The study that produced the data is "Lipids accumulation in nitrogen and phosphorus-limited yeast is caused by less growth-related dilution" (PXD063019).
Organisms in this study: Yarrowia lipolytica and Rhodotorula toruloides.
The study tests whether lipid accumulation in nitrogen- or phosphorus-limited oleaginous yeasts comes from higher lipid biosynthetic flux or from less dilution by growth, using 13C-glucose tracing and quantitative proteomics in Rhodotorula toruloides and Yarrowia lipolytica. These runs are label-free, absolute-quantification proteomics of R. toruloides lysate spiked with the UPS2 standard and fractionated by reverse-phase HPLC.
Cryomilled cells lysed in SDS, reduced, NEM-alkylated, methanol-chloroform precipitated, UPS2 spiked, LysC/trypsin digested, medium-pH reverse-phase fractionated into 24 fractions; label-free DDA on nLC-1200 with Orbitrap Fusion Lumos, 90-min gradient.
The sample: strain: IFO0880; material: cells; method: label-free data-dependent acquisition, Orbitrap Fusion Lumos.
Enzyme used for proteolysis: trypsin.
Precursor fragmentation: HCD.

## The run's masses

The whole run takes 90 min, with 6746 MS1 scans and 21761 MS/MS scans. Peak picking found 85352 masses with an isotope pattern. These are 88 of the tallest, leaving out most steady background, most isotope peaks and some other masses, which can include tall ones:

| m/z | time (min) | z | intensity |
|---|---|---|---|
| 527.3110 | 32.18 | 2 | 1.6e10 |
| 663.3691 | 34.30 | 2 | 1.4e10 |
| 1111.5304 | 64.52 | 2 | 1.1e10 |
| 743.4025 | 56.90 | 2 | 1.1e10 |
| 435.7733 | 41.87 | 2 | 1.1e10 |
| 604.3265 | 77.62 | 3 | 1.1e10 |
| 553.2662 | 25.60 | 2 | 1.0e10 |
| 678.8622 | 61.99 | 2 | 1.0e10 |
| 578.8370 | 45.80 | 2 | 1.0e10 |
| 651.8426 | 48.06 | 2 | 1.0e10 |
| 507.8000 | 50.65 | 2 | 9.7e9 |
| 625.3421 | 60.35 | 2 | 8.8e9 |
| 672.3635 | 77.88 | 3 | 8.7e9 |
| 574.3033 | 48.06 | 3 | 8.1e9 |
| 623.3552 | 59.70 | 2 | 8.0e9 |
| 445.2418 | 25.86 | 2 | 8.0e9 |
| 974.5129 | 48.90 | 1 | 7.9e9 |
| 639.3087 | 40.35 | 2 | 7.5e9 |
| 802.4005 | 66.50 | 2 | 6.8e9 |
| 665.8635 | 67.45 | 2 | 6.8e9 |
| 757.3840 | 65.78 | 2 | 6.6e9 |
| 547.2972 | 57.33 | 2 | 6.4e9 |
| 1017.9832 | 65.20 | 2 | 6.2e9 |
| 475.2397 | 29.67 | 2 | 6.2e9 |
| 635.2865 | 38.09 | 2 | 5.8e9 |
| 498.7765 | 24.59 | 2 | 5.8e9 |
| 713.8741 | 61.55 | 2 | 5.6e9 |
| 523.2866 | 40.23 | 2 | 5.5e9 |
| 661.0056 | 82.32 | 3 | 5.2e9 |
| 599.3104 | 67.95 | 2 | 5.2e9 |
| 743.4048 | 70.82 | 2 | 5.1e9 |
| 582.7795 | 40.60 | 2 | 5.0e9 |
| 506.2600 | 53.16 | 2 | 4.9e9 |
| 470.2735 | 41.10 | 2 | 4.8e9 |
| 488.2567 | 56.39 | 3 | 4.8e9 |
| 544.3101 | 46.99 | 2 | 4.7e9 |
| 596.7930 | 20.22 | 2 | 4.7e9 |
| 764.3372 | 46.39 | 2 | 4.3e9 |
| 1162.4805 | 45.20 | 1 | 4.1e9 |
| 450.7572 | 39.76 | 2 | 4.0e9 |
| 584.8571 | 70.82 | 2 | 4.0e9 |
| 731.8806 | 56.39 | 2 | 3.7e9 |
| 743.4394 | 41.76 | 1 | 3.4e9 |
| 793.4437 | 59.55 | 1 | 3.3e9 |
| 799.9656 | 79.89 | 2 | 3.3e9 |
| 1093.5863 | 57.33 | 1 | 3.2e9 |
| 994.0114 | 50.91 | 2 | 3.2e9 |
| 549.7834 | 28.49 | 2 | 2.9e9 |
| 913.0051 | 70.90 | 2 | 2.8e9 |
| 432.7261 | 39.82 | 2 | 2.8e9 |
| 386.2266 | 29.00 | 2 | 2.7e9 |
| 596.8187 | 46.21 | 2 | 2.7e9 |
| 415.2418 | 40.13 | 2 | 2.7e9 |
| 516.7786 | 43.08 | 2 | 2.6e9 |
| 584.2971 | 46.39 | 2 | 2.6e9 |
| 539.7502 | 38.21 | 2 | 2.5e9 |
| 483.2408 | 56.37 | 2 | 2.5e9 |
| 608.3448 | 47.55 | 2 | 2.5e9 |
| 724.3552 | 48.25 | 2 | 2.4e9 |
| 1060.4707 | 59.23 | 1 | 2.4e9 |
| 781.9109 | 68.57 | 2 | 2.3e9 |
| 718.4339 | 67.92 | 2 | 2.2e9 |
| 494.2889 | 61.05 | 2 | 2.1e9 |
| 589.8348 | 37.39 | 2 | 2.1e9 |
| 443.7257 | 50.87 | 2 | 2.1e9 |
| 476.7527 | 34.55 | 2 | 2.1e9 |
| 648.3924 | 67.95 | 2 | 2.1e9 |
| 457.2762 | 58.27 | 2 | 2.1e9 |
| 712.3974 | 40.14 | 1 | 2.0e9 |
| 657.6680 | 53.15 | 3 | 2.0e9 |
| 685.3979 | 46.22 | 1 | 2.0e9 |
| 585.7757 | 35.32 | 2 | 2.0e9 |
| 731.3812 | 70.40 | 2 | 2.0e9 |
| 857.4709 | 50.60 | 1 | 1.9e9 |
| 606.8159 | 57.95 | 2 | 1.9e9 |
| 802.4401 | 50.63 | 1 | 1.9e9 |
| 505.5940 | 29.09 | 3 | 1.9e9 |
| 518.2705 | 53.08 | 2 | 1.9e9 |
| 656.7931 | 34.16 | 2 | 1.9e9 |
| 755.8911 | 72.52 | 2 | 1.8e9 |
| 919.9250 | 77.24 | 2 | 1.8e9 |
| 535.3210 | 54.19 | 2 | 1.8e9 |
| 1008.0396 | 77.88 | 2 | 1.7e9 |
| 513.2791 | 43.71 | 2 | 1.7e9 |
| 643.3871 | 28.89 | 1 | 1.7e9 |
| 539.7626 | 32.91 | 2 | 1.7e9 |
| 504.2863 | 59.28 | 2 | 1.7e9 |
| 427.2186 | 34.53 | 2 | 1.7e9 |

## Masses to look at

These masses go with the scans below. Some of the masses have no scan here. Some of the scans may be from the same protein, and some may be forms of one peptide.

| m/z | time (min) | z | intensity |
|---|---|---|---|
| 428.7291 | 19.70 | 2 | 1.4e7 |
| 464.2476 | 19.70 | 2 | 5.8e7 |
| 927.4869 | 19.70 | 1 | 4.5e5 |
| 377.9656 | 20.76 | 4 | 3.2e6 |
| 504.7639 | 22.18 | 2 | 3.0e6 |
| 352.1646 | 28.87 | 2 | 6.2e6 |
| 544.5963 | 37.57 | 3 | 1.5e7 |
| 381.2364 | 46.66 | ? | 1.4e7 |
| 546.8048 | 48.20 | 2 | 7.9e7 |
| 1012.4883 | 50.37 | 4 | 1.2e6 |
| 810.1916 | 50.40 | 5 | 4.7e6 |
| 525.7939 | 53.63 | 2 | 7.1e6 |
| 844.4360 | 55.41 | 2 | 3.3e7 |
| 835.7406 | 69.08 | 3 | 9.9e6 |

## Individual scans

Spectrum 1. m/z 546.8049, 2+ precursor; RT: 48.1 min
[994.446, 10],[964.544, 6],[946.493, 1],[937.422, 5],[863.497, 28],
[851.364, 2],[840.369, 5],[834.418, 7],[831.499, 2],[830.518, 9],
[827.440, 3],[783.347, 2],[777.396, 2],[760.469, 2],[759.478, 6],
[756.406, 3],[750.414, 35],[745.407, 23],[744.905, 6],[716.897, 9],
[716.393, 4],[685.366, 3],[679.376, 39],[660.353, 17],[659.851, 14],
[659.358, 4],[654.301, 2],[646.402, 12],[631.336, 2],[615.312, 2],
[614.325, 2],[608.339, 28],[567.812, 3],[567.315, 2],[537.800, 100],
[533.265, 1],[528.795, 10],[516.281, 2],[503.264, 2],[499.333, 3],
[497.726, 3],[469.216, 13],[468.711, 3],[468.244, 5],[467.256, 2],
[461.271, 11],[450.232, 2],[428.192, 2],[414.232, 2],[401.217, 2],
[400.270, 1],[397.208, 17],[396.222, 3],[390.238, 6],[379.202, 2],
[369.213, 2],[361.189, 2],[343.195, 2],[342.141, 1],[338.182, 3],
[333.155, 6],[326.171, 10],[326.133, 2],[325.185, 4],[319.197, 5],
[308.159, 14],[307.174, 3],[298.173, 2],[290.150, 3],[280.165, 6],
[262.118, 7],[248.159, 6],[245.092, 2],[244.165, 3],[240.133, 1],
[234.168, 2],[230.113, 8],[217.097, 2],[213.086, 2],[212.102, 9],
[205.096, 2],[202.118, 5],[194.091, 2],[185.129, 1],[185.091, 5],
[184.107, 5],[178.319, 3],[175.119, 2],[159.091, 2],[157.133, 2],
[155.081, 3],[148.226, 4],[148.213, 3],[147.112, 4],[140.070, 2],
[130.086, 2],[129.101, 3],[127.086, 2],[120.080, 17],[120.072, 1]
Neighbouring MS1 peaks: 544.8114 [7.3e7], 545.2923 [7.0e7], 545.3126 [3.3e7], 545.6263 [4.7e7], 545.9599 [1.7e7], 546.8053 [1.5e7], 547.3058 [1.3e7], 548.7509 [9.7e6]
First choice: QTLAAFAAATK, almost certain
Protein: THO complex subunit 1 transcription elongation factor-domain containing protein (FGENESH: predicted gene_10.96, A0A0K3CKD5)
Explained peaks:
imm. F	120.080
y1-H2O	129.101
y1-NH3	130.086
y1	147.112
internal-LA-CO	157.133
internal-LA	185.129
a2	202.118
b2-H2O	212.102
b2-NH3	213.086
b2	230.113
y2	248.159
internal-AAF	290.150
y3	319.197
b3-H2O	325.185
b3-NH3	326.171
b3	343.195
internal-AAFA	361.189
y4	390.238
b4-H2O	396.222
b4-NH3	397.208
b4	414.232
y5	461.271
b5-H2O	467.256
b5-NH3	468.244
parent-H2O(2+)	537.800
y6	608.339
b6-H2O	614.325
b6-NH3	615.312
y7	679.376
b7-H2O	685.366
y8	750.414
b8-H2O	756.406
b9-H2O	827.440
y9	863.497
b10	946.493
y10	964.544

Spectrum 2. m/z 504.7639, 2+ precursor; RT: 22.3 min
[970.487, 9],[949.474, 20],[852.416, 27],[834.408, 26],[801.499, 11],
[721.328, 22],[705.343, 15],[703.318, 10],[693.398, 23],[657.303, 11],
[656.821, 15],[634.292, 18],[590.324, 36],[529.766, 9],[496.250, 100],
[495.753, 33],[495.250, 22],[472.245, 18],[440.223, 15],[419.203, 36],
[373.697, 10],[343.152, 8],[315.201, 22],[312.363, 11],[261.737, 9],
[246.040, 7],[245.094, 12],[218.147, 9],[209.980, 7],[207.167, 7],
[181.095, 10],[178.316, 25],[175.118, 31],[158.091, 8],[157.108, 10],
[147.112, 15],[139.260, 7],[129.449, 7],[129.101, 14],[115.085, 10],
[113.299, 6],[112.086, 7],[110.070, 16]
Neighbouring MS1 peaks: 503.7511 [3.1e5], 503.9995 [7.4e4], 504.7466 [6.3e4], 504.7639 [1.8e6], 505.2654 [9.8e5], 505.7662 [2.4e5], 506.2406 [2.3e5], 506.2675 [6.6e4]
First choice: no confident match

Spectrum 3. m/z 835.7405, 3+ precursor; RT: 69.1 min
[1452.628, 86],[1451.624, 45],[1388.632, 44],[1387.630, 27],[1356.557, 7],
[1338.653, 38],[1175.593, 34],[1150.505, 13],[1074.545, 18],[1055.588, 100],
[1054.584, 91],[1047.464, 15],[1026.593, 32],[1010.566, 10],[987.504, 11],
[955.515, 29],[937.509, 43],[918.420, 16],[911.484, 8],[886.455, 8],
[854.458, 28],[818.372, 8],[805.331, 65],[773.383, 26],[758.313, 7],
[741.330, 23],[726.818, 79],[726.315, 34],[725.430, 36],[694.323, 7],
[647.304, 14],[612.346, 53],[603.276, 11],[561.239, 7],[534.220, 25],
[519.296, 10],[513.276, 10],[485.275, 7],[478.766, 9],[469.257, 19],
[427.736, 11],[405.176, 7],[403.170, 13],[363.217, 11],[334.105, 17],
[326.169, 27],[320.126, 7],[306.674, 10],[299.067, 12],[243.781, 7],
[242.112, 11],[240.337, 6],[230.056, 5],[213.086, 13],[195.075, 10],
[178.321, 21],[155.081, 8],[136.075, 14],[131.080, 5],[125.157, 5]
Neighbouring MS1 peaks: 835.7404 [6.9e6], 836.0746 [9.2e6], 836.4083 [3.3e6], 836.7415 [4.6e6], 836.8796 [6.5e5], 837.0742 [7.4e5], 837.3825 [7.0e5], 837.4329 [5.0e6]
First choice: RENIVIETVPGSYELPM(ox)AC(nem)SR, almost certain
Protein: 6,7-dimethyl-8-ribityllumazine synthase (Rt10032_c06g2597, A0A511KDX7)
Explained peaks:
imm. Y	136.075
internal-PG	155.081
internal-PGS	242.112
b5(2+)	306.674
b6(2+)	363.217
y6(2+)	403.170
internal-PGSY	405.176
b7(2+)	427.736
b8-H2O(2+)	469.257
b4	513.276
internal-PGSYE	534.220
y4	561.239
b5	612.346
internal-PGSYEL	647.304
b6	725.430
y12(2+)	726.315
y6-CH4SO	741.330
y6	805.331
b7	854.458
y7	918.420
b8-H2O	937.509
b8	955.515
a9	1026.593
y8	1047.464
b9	1054.584
b9 isotope	1055.588
y12-CH4SO	1387.630
y12-CH4SO isotope	1388.632
y12	1451.624

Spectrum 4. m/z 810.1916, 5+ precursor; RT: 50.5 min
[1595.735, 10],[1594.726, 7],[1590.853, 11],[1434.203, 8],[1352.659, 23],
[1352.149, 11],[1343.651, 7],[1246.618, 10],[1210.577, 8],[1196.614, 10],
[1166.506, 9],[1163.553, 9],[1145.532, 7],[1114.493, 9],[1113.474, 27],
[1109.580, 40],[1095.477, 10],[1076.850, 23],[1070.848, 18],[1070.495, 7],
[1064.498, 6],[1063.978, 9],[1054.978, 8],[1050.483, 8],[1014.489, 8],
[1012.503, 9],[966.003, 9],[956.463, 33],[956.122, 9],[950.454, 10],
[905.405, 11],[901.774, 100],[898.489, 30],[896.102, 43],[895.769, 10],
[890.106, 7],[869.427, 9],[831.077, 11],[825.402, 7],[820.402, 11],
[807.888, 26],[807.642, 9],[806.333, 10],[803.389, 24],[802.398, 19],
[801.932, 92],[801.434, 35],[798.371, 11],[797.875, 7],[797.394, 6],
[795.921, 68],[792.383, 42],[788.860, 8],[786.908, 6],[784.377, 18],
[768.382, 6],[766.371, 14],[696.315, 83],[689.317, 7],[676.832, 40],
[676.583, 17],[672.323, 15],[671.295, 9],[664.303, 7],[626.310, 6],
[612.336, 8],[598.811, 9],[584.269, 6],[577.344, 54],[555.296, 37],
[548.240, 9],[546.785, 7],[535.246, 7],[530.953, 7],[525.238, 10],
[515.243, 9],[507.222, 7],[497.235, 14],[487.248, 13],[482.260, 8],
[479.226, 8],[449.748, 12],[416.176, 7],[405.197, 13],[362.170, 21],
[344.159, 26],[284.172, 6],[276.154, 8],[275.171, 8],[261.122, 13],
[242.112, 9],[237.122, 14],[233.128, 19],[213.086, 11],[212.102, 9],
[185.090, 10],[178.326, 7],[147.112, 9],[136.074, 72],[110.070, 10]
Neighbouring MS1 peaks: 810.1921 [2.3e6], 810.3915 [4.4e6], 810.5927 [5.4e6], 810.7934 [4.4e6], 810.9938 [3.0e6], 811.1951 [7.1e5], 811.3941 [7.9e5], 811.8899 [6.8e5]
First choice: ASTSSVSSLPYTYPDTSSSQAHTTPPSLSPNPSHPPVHK, highly likely
Protein: BY PROTMAP: gi|472587293|gb|EMS24792.1| Rho guanyl-nucleotide exchange factor [Rhodosporidium toruloides NP11] gi|647401220|emb|CDR47302.1| RHTO0S14e01948g1_1 [Rhodosporidium toruloides] (FGENESH: predicted gene_2.580, A0A0K3CAI0)
Explained peaks:
imm. H	110.070
imm. Y	136.074
y1	147.112
b3-H2O	242.112
y2	284.172
internal-PYT-H2O	344.159
internal-PYT	362.170
b5-H2O	416.176
y8(2+)	449.748
internal-PPSLS	482.260
b6-H2O	515.243
y15(3+)	530.953
y10-NH3(2+)	546.785
y10(2+)	555.296
y5	577.344
y11(2+)	598.811
b8-H2O	689.317
y22(3+)	768.382
y15-H2O(2+)	786.908
y15(2+)	795.921
y23(3+)	797.394
y7	801.434
b9-H2O	802.398
b9	820.402
y24(3+)	831.077
y25(3+)	869.427
y8	898.489
y26(3+)	901.774
y27(3+)	956.122
y10	1109.580
b12-H2O	1163.553
y11	1196.614
y26-NH3(2+)	1343.651
y26(2+)	1352.149
y26(2+) isotope	1352.659
y15	1590.853

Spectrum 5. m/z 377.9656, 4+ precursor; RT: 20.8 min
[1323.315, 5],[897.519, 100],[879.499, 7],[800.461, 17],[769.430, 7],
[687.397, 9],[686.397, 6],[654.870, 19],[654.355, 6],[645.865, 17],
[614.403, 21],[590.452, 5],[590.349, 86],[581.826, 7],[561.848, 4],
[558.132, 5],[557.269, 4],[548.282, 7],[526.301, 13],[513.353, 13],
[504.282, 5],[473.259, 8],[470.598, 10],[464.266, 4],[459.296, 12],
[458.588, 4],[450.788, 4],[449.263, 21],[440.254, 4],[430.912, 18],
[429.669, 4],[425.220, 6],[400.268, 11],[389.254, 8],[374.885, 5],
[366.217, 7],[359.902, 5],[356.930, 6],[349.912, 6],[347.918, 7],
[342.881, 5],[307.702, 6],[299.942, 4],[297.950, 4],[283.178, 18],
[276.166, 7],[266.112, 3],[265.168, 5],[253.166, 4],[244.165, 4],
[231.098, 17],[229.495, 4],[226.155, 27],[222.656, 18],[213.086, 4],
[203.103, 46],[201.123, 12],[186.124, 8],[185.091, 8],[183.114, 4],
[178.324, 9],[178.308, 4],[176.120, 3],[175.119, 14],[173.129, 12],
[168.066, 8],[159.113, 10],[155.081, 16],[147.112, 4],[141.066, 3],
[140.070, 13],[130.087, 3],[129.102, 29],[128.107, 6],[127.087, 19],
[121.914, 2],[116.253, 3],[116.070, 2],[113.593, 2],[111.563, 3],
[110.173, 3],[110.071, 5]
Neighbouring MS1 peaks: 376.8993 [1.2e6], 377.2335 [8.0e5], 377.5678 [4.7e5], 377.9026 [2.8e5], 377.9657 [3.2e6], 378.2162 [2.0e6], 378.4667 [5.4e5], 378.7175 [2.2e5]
First choice: VTEGPKPGETIRPK, almost certain
Protein: BY PROTMAP: gi|472584877|gb|EMS22452.1| dTDP-4-dehydrorhamnose reductase [Rhodosporidium toruloides NP11] gi|647400988|emb|CDR46904.1| RHTO0S13e03136g1_1 [Rhodosporidium toruloides] (FGENESH: predicted gene_18.22, A0A0K3CSJ7)
Explained peaks:
internal-GP-CO	127.087
y1-H2O	129.102
y1-NH3	130.087
y1	147.112
internal-GP	155.081
a2	173.129
b2-H2O	183.114
b2	201.123
internal-TE-CO	203.103
internal-TE-H2O	213.086
y2-H2O	226.155
internal-TE	231.098
y2	244.165
internal-GPK	283.178
y5(2+)	307.702
y3	400.268
y8-H2O(2+)	440.254
y8(2+)	449.263
y13(3+)	470.598
y4	513.353
y11-NH3(2+)	581.826
y11(2+)	590.349
y5	614.403
y12-H2O(2+)	645.865
internal-PGETIR	654.355
y12(2+)	654.870
y7	800.461
y8-H2O	879.499
y8	897.519

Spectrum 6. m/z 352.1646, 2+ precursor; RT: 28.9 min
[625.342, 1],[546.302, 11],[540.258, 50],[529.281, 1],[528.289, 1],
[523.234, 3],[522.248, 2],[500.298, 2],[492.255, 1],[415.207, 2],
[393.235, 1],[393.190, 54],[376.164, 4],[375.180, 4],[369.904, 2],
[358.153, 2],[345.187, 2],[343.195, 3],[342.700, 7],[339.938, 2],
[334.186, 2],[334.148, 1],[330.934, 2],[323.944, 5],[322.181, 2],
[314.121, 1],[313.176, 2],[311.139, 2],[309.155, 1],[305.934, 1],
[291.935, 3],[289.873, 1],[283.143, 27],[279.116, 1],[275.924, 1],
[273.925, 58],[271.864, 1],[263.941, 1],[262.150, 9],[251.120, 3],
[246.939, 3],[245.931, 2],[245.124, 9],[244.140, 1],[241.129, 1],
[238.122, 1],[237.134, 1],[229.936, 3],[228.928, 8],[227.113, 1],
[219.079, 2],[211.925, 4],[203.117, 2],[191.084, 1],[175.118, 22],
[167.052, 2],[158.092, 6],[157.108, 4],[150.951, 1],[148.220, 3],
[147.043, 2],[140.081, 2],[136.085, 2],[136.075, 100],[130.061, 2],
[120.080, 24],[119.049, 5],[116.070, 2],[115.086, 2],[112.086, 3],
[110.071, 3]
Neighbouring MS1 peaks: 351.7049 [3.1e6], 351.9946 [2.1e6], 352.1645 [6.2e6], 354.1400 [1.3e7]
First choice: unknown

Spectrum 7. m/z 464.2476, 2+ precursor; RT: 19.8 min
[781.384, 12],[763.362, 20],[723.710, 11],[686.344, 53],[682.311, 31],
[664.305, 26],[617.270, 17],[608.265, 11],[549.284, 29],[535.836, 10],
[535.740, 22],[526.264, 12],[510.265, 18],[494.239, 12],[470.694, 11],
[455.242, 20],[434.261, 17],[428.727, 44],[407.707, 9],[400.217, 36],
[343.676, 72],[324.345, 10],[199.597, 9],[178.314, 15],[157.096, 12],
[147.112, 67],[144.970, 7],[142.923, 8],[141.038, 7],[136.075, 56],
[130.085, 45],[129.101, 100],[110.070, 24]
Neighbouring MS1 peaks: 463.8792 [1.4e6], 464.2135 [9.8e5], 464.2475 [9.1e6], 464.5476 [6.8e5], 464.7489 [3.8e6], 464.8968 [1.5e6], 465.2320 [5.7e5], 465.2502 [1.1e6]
First choice: AGLHDSTVK, almost certain
Protein: 6,7-dimethyl-8-ribityllumazine synthase (Rt10032_c06g2597, A0A511KDX7)
Explained peaks:
imm. H	110.070
y1-H2O	129.101
y1-NH3	130.085
y1	147.112
y6(2+)	343.676
y7(2+)	400.217
y8(2+)	428.727
y4	434.261
parent-H2O(2+)	455.242
b5	494.239
y5	549.284
b7-H2O	664.305
b7	682.311
y6	686.344
b8-H2O	763.362
b8	781.384

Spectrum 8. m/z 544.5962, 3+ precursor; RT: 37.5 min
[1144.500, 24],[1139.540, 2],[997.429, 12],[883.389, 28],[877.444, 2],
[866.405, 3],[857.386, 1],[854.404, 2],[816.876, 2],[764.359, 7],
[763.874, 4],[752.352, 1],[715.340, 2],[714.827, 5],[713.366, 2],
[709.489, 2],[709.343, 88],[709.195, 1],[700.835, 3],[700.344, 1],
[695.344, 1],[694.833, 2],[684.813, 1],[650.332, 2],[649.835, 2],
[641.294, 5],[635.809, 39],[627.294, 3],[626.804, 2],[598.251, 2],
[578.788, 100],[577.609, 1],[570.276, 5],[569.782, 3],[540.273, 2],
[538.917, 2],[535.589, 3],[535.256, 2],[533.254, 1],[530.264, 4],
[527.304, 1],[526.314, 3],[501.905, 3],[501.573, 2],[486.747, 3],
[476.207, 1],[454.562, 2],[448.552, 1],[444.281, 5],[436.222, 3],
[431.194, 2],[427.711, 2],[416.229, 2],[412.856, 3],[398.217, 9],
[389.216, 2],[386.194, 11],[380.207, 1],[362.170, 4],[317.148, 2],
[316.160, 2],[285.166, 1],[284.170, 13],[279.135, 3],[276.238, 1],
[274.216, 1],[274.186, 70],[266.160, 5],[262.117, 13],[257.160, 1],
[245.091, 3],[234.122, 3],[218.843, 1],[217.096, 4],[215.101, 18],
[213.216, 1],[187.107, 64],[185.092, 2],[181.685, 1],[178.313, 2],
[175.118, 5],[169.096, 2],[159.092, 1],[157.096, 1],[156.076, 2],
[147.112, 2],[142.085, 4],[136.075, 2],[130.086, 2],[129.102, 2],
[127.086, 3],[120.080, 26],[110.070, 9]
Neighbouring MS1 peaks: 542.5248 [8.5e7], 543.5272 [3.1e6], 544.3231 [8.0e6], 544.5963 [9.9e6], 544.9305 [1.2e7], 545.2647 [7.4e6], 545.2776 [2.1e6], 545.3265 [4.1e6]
First choice: DVFNPSTPNRDDVR, almost certain
Protein: Lipase 2 (Rt10032_c02g1194, A0A511K9X0)
Explained peaks:
imm. F	120.080
internal-PS-CO	157.096
y1	175.118
internal-PS	185.092
a2	187.107
b2	215.101
internal-FN-CO	234.122
y2-NH3	257.160
internal-FN	262.117
y2	274.186
b3	362.170
y3	389.216
y7-NH3(2+)	427.711
y7(2+)	436.222
b4	476.207
y8(2+)	486.747
y9(2+)	530.264
parent-NH3(3+)	538.917
y10-H2O(2+)	569.782
y10-NH3(2+)	570.276
y10(2+)	578.788
y11-H2O(2+)	626.804
y11-NH3(2+)	627.294
y11(2+)	635.809
y12-H2O(2+)	700.344
y12-NH3(2+)	700.835
y12(2+)	709.343
y7-NH3	854.404
y10-NH3	1139.540

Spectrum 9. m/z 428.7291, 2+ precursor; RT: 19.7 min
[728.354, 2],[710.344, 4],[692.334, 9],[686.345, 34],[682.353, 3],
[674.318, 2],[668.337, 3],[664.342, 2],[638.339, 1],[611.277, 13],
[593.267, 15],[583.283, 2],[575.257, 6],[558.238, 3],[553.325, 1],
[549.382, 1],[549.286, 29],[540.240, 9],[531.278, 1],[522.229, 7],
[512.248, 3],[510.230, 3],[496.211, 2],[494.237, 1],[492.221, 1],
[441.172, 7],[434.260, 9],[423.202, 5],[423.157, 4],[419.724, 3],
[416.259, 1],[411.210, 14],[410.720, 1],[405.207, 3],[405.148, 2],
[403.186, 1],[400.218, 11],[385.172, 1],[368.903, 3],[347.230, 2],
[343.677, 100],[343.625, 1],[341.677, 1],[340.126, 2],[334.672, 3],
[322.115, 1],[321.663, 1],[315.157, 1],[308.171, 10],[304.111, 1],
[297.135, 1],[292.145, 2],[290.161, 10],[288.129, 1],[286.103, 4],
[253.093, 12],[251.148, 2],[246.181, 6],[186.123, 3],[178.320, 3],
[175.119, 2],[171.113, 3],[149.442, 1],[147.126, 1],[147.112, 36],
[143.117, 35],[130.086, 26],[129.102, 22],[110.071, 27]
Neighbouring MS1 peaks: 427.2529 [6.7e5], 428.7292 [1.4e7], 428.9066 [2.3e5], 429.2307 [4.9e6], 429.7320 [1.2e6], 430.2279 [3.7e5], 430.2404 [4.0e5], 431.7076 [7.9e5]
Relative to scan 7, this peptide measures about 71.04 Da lighter. The two peak together, so the shorter may have broken off the longer in the ion source. Recurring here: that scan's y1, y4, y5, y6, y6(2+) and y7(2+). Shifted by that mass: that scan's b5 to 423.202 (b4 here), b7 to 611.277 (b6 here), b8 to 710.344 (b7 here).
First choice: GLHDSTVK, almost certain
Protein: 6,7-dimethyl-8-ribityllumazine synthase (Rt10032_c06g2597, A0A511KDX7)
Explained peaks:
imm. H	110.071
y1-H2O	129.102
y1-NH3	130.086
a2	143.117
y1	147.112
b2	171.113
y2	246.181
internal-LH	251.148
internal-HD	253.093
internal-DST-H2O	286.103
b3-H2O	290.161
b6-H2O(2+)	297.135
internal-DST	304.111
b3	308.171
internal-HDS-H2O	322.115
y6-H2O(2+)	334.672
internal-HDS	340.126
y6(2+)	343.677
y3	347.230
y7(2+)	400.218
parent-H2O(2+)	419.724
b4	423.202
y4	434.260
internal-HDST	441.172
b5-H2O	492.221
b5	510.230
y5-H2O	531.278
y5	549.286
a6	583.283
b6-H2O	593.267
b6	611.277
y6-H2O	668.337
a7	682.353
y6	686.345
b7-H2O	692.334
b7	710.344

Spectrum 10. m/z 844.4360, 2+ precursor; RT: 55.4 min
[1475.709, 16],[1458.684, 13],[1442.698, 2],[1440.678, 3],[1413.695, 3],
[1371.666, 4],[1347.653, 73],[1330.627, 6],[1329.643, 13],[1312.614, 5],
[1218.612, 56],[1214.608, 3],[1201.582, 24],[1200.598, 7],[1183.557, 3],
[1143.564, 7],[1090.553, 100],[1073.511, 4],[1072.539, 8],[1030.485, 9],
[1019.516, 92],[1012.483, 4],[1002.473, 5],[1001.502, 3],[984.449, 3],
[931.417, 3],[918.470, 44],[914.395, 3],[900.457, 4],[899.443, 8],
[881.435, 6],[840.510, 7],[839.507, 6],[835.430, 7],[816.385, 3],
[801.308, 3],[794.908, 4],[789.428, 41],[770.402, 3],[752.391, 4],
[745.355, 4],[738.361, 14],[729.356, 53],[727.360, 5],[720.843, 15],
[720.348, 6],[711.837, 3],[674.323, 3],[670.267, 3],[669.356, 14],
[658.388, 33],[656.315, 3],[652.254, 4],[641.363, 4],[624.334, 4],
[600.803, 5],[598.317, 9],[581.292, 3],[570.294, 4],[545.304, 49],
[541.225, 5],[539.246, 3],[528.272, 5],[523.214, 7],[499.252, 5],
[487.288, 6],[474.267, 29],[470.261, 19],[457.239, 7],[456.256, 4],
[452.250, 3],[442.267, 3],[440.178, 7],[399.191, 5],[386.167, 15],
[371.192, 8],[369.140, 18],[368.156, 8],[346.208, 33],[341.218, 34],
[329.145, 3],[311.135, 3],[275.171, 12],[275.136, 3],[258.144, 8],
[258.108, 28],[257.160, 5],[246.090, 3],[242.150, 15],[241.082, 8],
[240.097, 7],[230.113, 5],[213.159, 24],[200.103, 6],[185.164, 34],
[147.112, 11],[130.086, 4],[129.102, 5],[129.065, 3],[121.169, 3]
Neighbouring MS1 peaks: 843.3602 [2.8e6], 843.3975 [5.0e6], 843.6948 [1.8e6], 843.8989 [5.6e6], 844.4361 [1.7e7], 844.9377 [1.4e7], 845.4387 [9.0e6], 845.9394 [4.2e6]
First choice: VLQEQATEMLAQAQK, almost certain
Protein: BY PROTMAP: gi|342320655|gb|EGU12594.1| putative ER organization and biogenesis-related protein [Rhodotorula glutinis ATCC 204091] (FGENESH: predicted gene_1.169, A0A0K3C648)
Explained peaks:
y1-H2O	129.102
y1-NH3	130.086
y1	147.112
a2	185.164
internal-QA	200.103
b2	213.159
internal-QE-CO	230.113
internal-QE-H2O	240.097
internal-LQ	242.150
y2-H2O	257.160
internal-QE	258.108
y2-NH3	258.144
y2	275.171
internal-EQA-H2O	311.135
internal-EQA	329.145
b3	341.218
y3	346.208
internal-QEQ-H2O	368.156
internal-LQE	371.192
internal-QEQ	386.167
a4	442.267
b4-H2O	452.250
y4-H2O	456.256
y4-NH3	457.239
b4	470.261
y4	474.267
internal-LQEQ	499.252
y5-NH3	528.272
y5	545.304
b5-NH3	581.292
b5	598.317
y11-H2O(2+)	600.803
y6-NH3	641.363
y6	658.388
b6	669.356
y12(2+)	674.323
y13-H2O(2+)	729.356
y13(2+)	738.361
b7-H2O	752.391
b7	770.402
y7	789.428
y14(2+)	794.908
parent-H2O(2+)	835.430
b8-H2O	881.435
b8	899.443
y8-H2O	900.457
y8	918.470
y9-H2O	1001.502
b9-H2O	1012.483
y9	1019.516
b9	1030.485
y10-H2O	1072.539
y10	1090.553
b10	1143.564
y11-H2O	1200.598
y11-NH3	1201.582
b11	1214.608
y11	1218.612
y12-H2O	1329.643
y12-NH3	1330.627
y12	1347.653
b13	1413.695
y13-NH3	1458.684
y13	1475.709

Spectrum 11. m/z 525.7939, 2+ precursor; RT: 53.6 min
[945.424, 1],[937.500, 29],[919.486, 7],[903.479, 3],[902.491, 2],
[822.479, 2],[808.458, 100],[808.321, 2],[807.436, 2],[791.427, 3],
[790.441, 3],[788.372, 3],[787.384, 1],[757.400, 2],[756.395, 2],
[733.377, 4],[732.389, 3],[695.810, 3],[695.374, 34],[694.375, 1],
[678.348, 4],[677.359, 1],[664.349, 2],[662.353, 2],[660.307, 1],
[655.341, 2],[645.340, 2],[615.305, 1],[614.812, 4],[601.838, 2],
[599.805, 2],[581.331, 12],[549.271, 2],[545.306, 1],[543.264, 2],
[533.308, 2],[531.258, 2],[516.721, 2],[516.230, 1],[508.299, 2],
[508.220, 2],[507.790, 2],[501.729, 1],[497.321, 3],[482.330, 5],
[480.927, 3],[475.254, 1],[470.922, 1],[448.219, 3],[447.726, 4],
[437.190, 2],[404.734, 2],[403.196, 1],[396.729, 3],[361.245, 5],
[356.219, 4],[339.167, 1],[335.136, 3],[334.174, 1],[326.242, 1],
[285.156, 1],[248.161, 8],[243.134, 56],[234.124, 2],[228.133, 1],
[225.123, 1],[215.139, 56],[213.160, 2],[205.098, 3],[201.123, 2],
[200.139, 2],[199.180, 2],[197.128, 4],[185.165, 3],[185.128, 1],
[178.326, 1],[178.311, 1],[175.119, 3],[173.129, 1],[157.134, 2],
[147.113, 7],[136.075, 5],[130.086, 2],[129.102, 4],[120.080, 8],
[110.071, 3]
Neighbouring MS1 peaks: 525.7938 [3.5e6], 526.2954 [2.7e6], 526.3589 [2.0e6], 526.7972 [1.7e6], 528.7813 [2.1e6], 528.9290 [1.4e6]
First choice: LELNGYLTK, almost certain
Protein: BY PROTMAP: gi|472587293|gb|EMS24792.1| Rho guanyl-nucleotide exchange factor [Rhodosporidium toruloides NP11] gi|647401220|emb|CDR47302.1| RHTO0S14e01948g1_1 [Rhodosporidium toruloides] (FGENESH: predicted gene_2.580, A0A0K3CAI0)
Explained peaks:
y1-H2O	129.102
y1-NH3	130.086
imm. Y	136.075
y1	147.113
internal-LN-CO	200.139
a2	215.139
b2-H2O	225.123
internal-LN	228.133
b2	243.134
y2	248.161
internal-LNG	285.156
internal-GYL	334.174
internal-NGY	335.136
b3	356.219
y3	361.245
y7(2+)	404.734
internal-LNGY	448.219
y5	581.331
y6-H2O	677.359
y6-NH3	678.348
y6	695.374
y7-H2O	790.441
y7-NH3	791.427
y7	808.458
y8-H2O	919.486
y8	937.500

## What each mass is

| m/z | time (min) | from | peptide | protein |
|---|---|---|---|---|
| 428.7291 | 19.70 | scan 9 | GLHDSTVK | 6,7-dimethyl-8-ribityllumazine synthase (A0A511KDX7) |
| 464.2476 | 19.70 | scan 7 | AGLHDSTVK | 6,7-dimethyl-8-ribityllumazine synthase (A0A511KDX7) |
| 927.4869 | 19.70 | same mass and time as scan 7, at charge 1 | AGLHDSTVK | 6,7-dimethyl-8-ribityllumazine synthase (A0A511KDX7) |
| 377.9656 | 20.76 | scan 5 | VTEGPKPGETIRPK | BY PROTMAP: gi|472584877|gb|EMS22452.1| dTDP-4-dehydrorhamnose reductase [Rhodosporidium toruloides NP11] gi|647400988|emb|CDR46904.1| RHTO0S13e03136g1_1 [Rhodosporidium toruloides] (A0A0K3CSJ7) |
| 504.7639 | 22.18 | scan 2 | no label | - |
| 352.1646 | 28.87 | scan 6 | no label | - |
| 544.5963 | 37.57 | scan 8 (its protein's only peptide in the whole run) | DVFNPSTPNRDDVR | Lipase 2 (A0A511K9X0) (rests on one peptide) |
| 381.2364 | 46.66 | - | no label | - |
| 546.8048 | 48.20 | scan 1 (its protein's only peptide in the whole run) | QTLAAFAAATK | THO complex subunit 1 transcription elongation factor-domain containing protein (A0A0K3CKD5) (rests on one peptide) |
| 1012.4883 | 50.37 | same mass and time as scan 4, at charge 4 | ASTSSVSSLPYTYPDTSSSQAHTTPPSLSPNPSHPPVHK | BY PROTMAP: gi|472587293|gb|EMS24792.1| Rho guanyl-nucleotide exchange factor [Rhodosporidium toruloides NP11] gi|647401220|emb|CDR47302.1| RHTO0S14e01948g1_1 [Rhodosporidium toruloides] (A0A0K3CAI0) |
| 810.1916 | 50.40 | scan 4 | ASTSSVSSLPYTYPDTSSSQAHTTPPSLSPNPSHPPVHK | BY PROTMAP: gi|472587293|gb|EMS24792.1| Rho guanyl-nucleotide exchange factor [Rhodosporidium toruloides NP11] gi|647401220|emb|CDR47302.1| RHTO0S14e01948g1_1 [Rhodosporidium toruloides] (A0A0K3CAI0) |
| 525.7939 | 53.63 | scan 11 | LELNGYLTK | BY PROTMAP: gi|472587293|gb|EMS24792.1| Rho guanyl-nucleotide exchange factor [Rhodosporidium toruloides NP11] gi|647401220|emb|CDR47302.1| RHTO0S14e01948g1_1 [Rhodosporidium toruloides] (A0A0K3CAI0) |
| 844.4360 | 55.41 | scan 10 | VLQEQATEMLAQAQK | BY PROTMAP: gi|342320655|gb|EGU12594.1| putative ER organization and biogenesis-related protein [Rhodotorula glutinis ATCC 204091] (A0A0K3C648) |
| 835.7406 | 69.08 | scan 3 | RENIVIETVPGSYELPM(ox)AC(nem)SR | 6,7-dimethyl-8-ribityllumazine synthase (A0A511KDX7) |

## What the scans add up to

- Scans 3, 7 and 9: 3 peptides of 6,7-dimethyl-8-ribityllumazine synthase (Rt10032_c06g2597, A0A511KDX7). These scans cover residues 3-11 and 57-77 of its 215 residues.
- Scans 4 and 11: 2 peptides of BY PROTMAP: gi|472587293|gb|EMS24792.1| Rho guanyl-nucleotide exchange factor [Rhodosporidium toruloides NP11] gi|647401220|emb|CDR47302.1| RHTO0S14e01948g1_1 [Rhodosporidium toruloides] (FGENESH: predicted gene_2.580, A0A0K3CAI0). These scans cover residues 267-305 and 944-952 of its 1547 residues.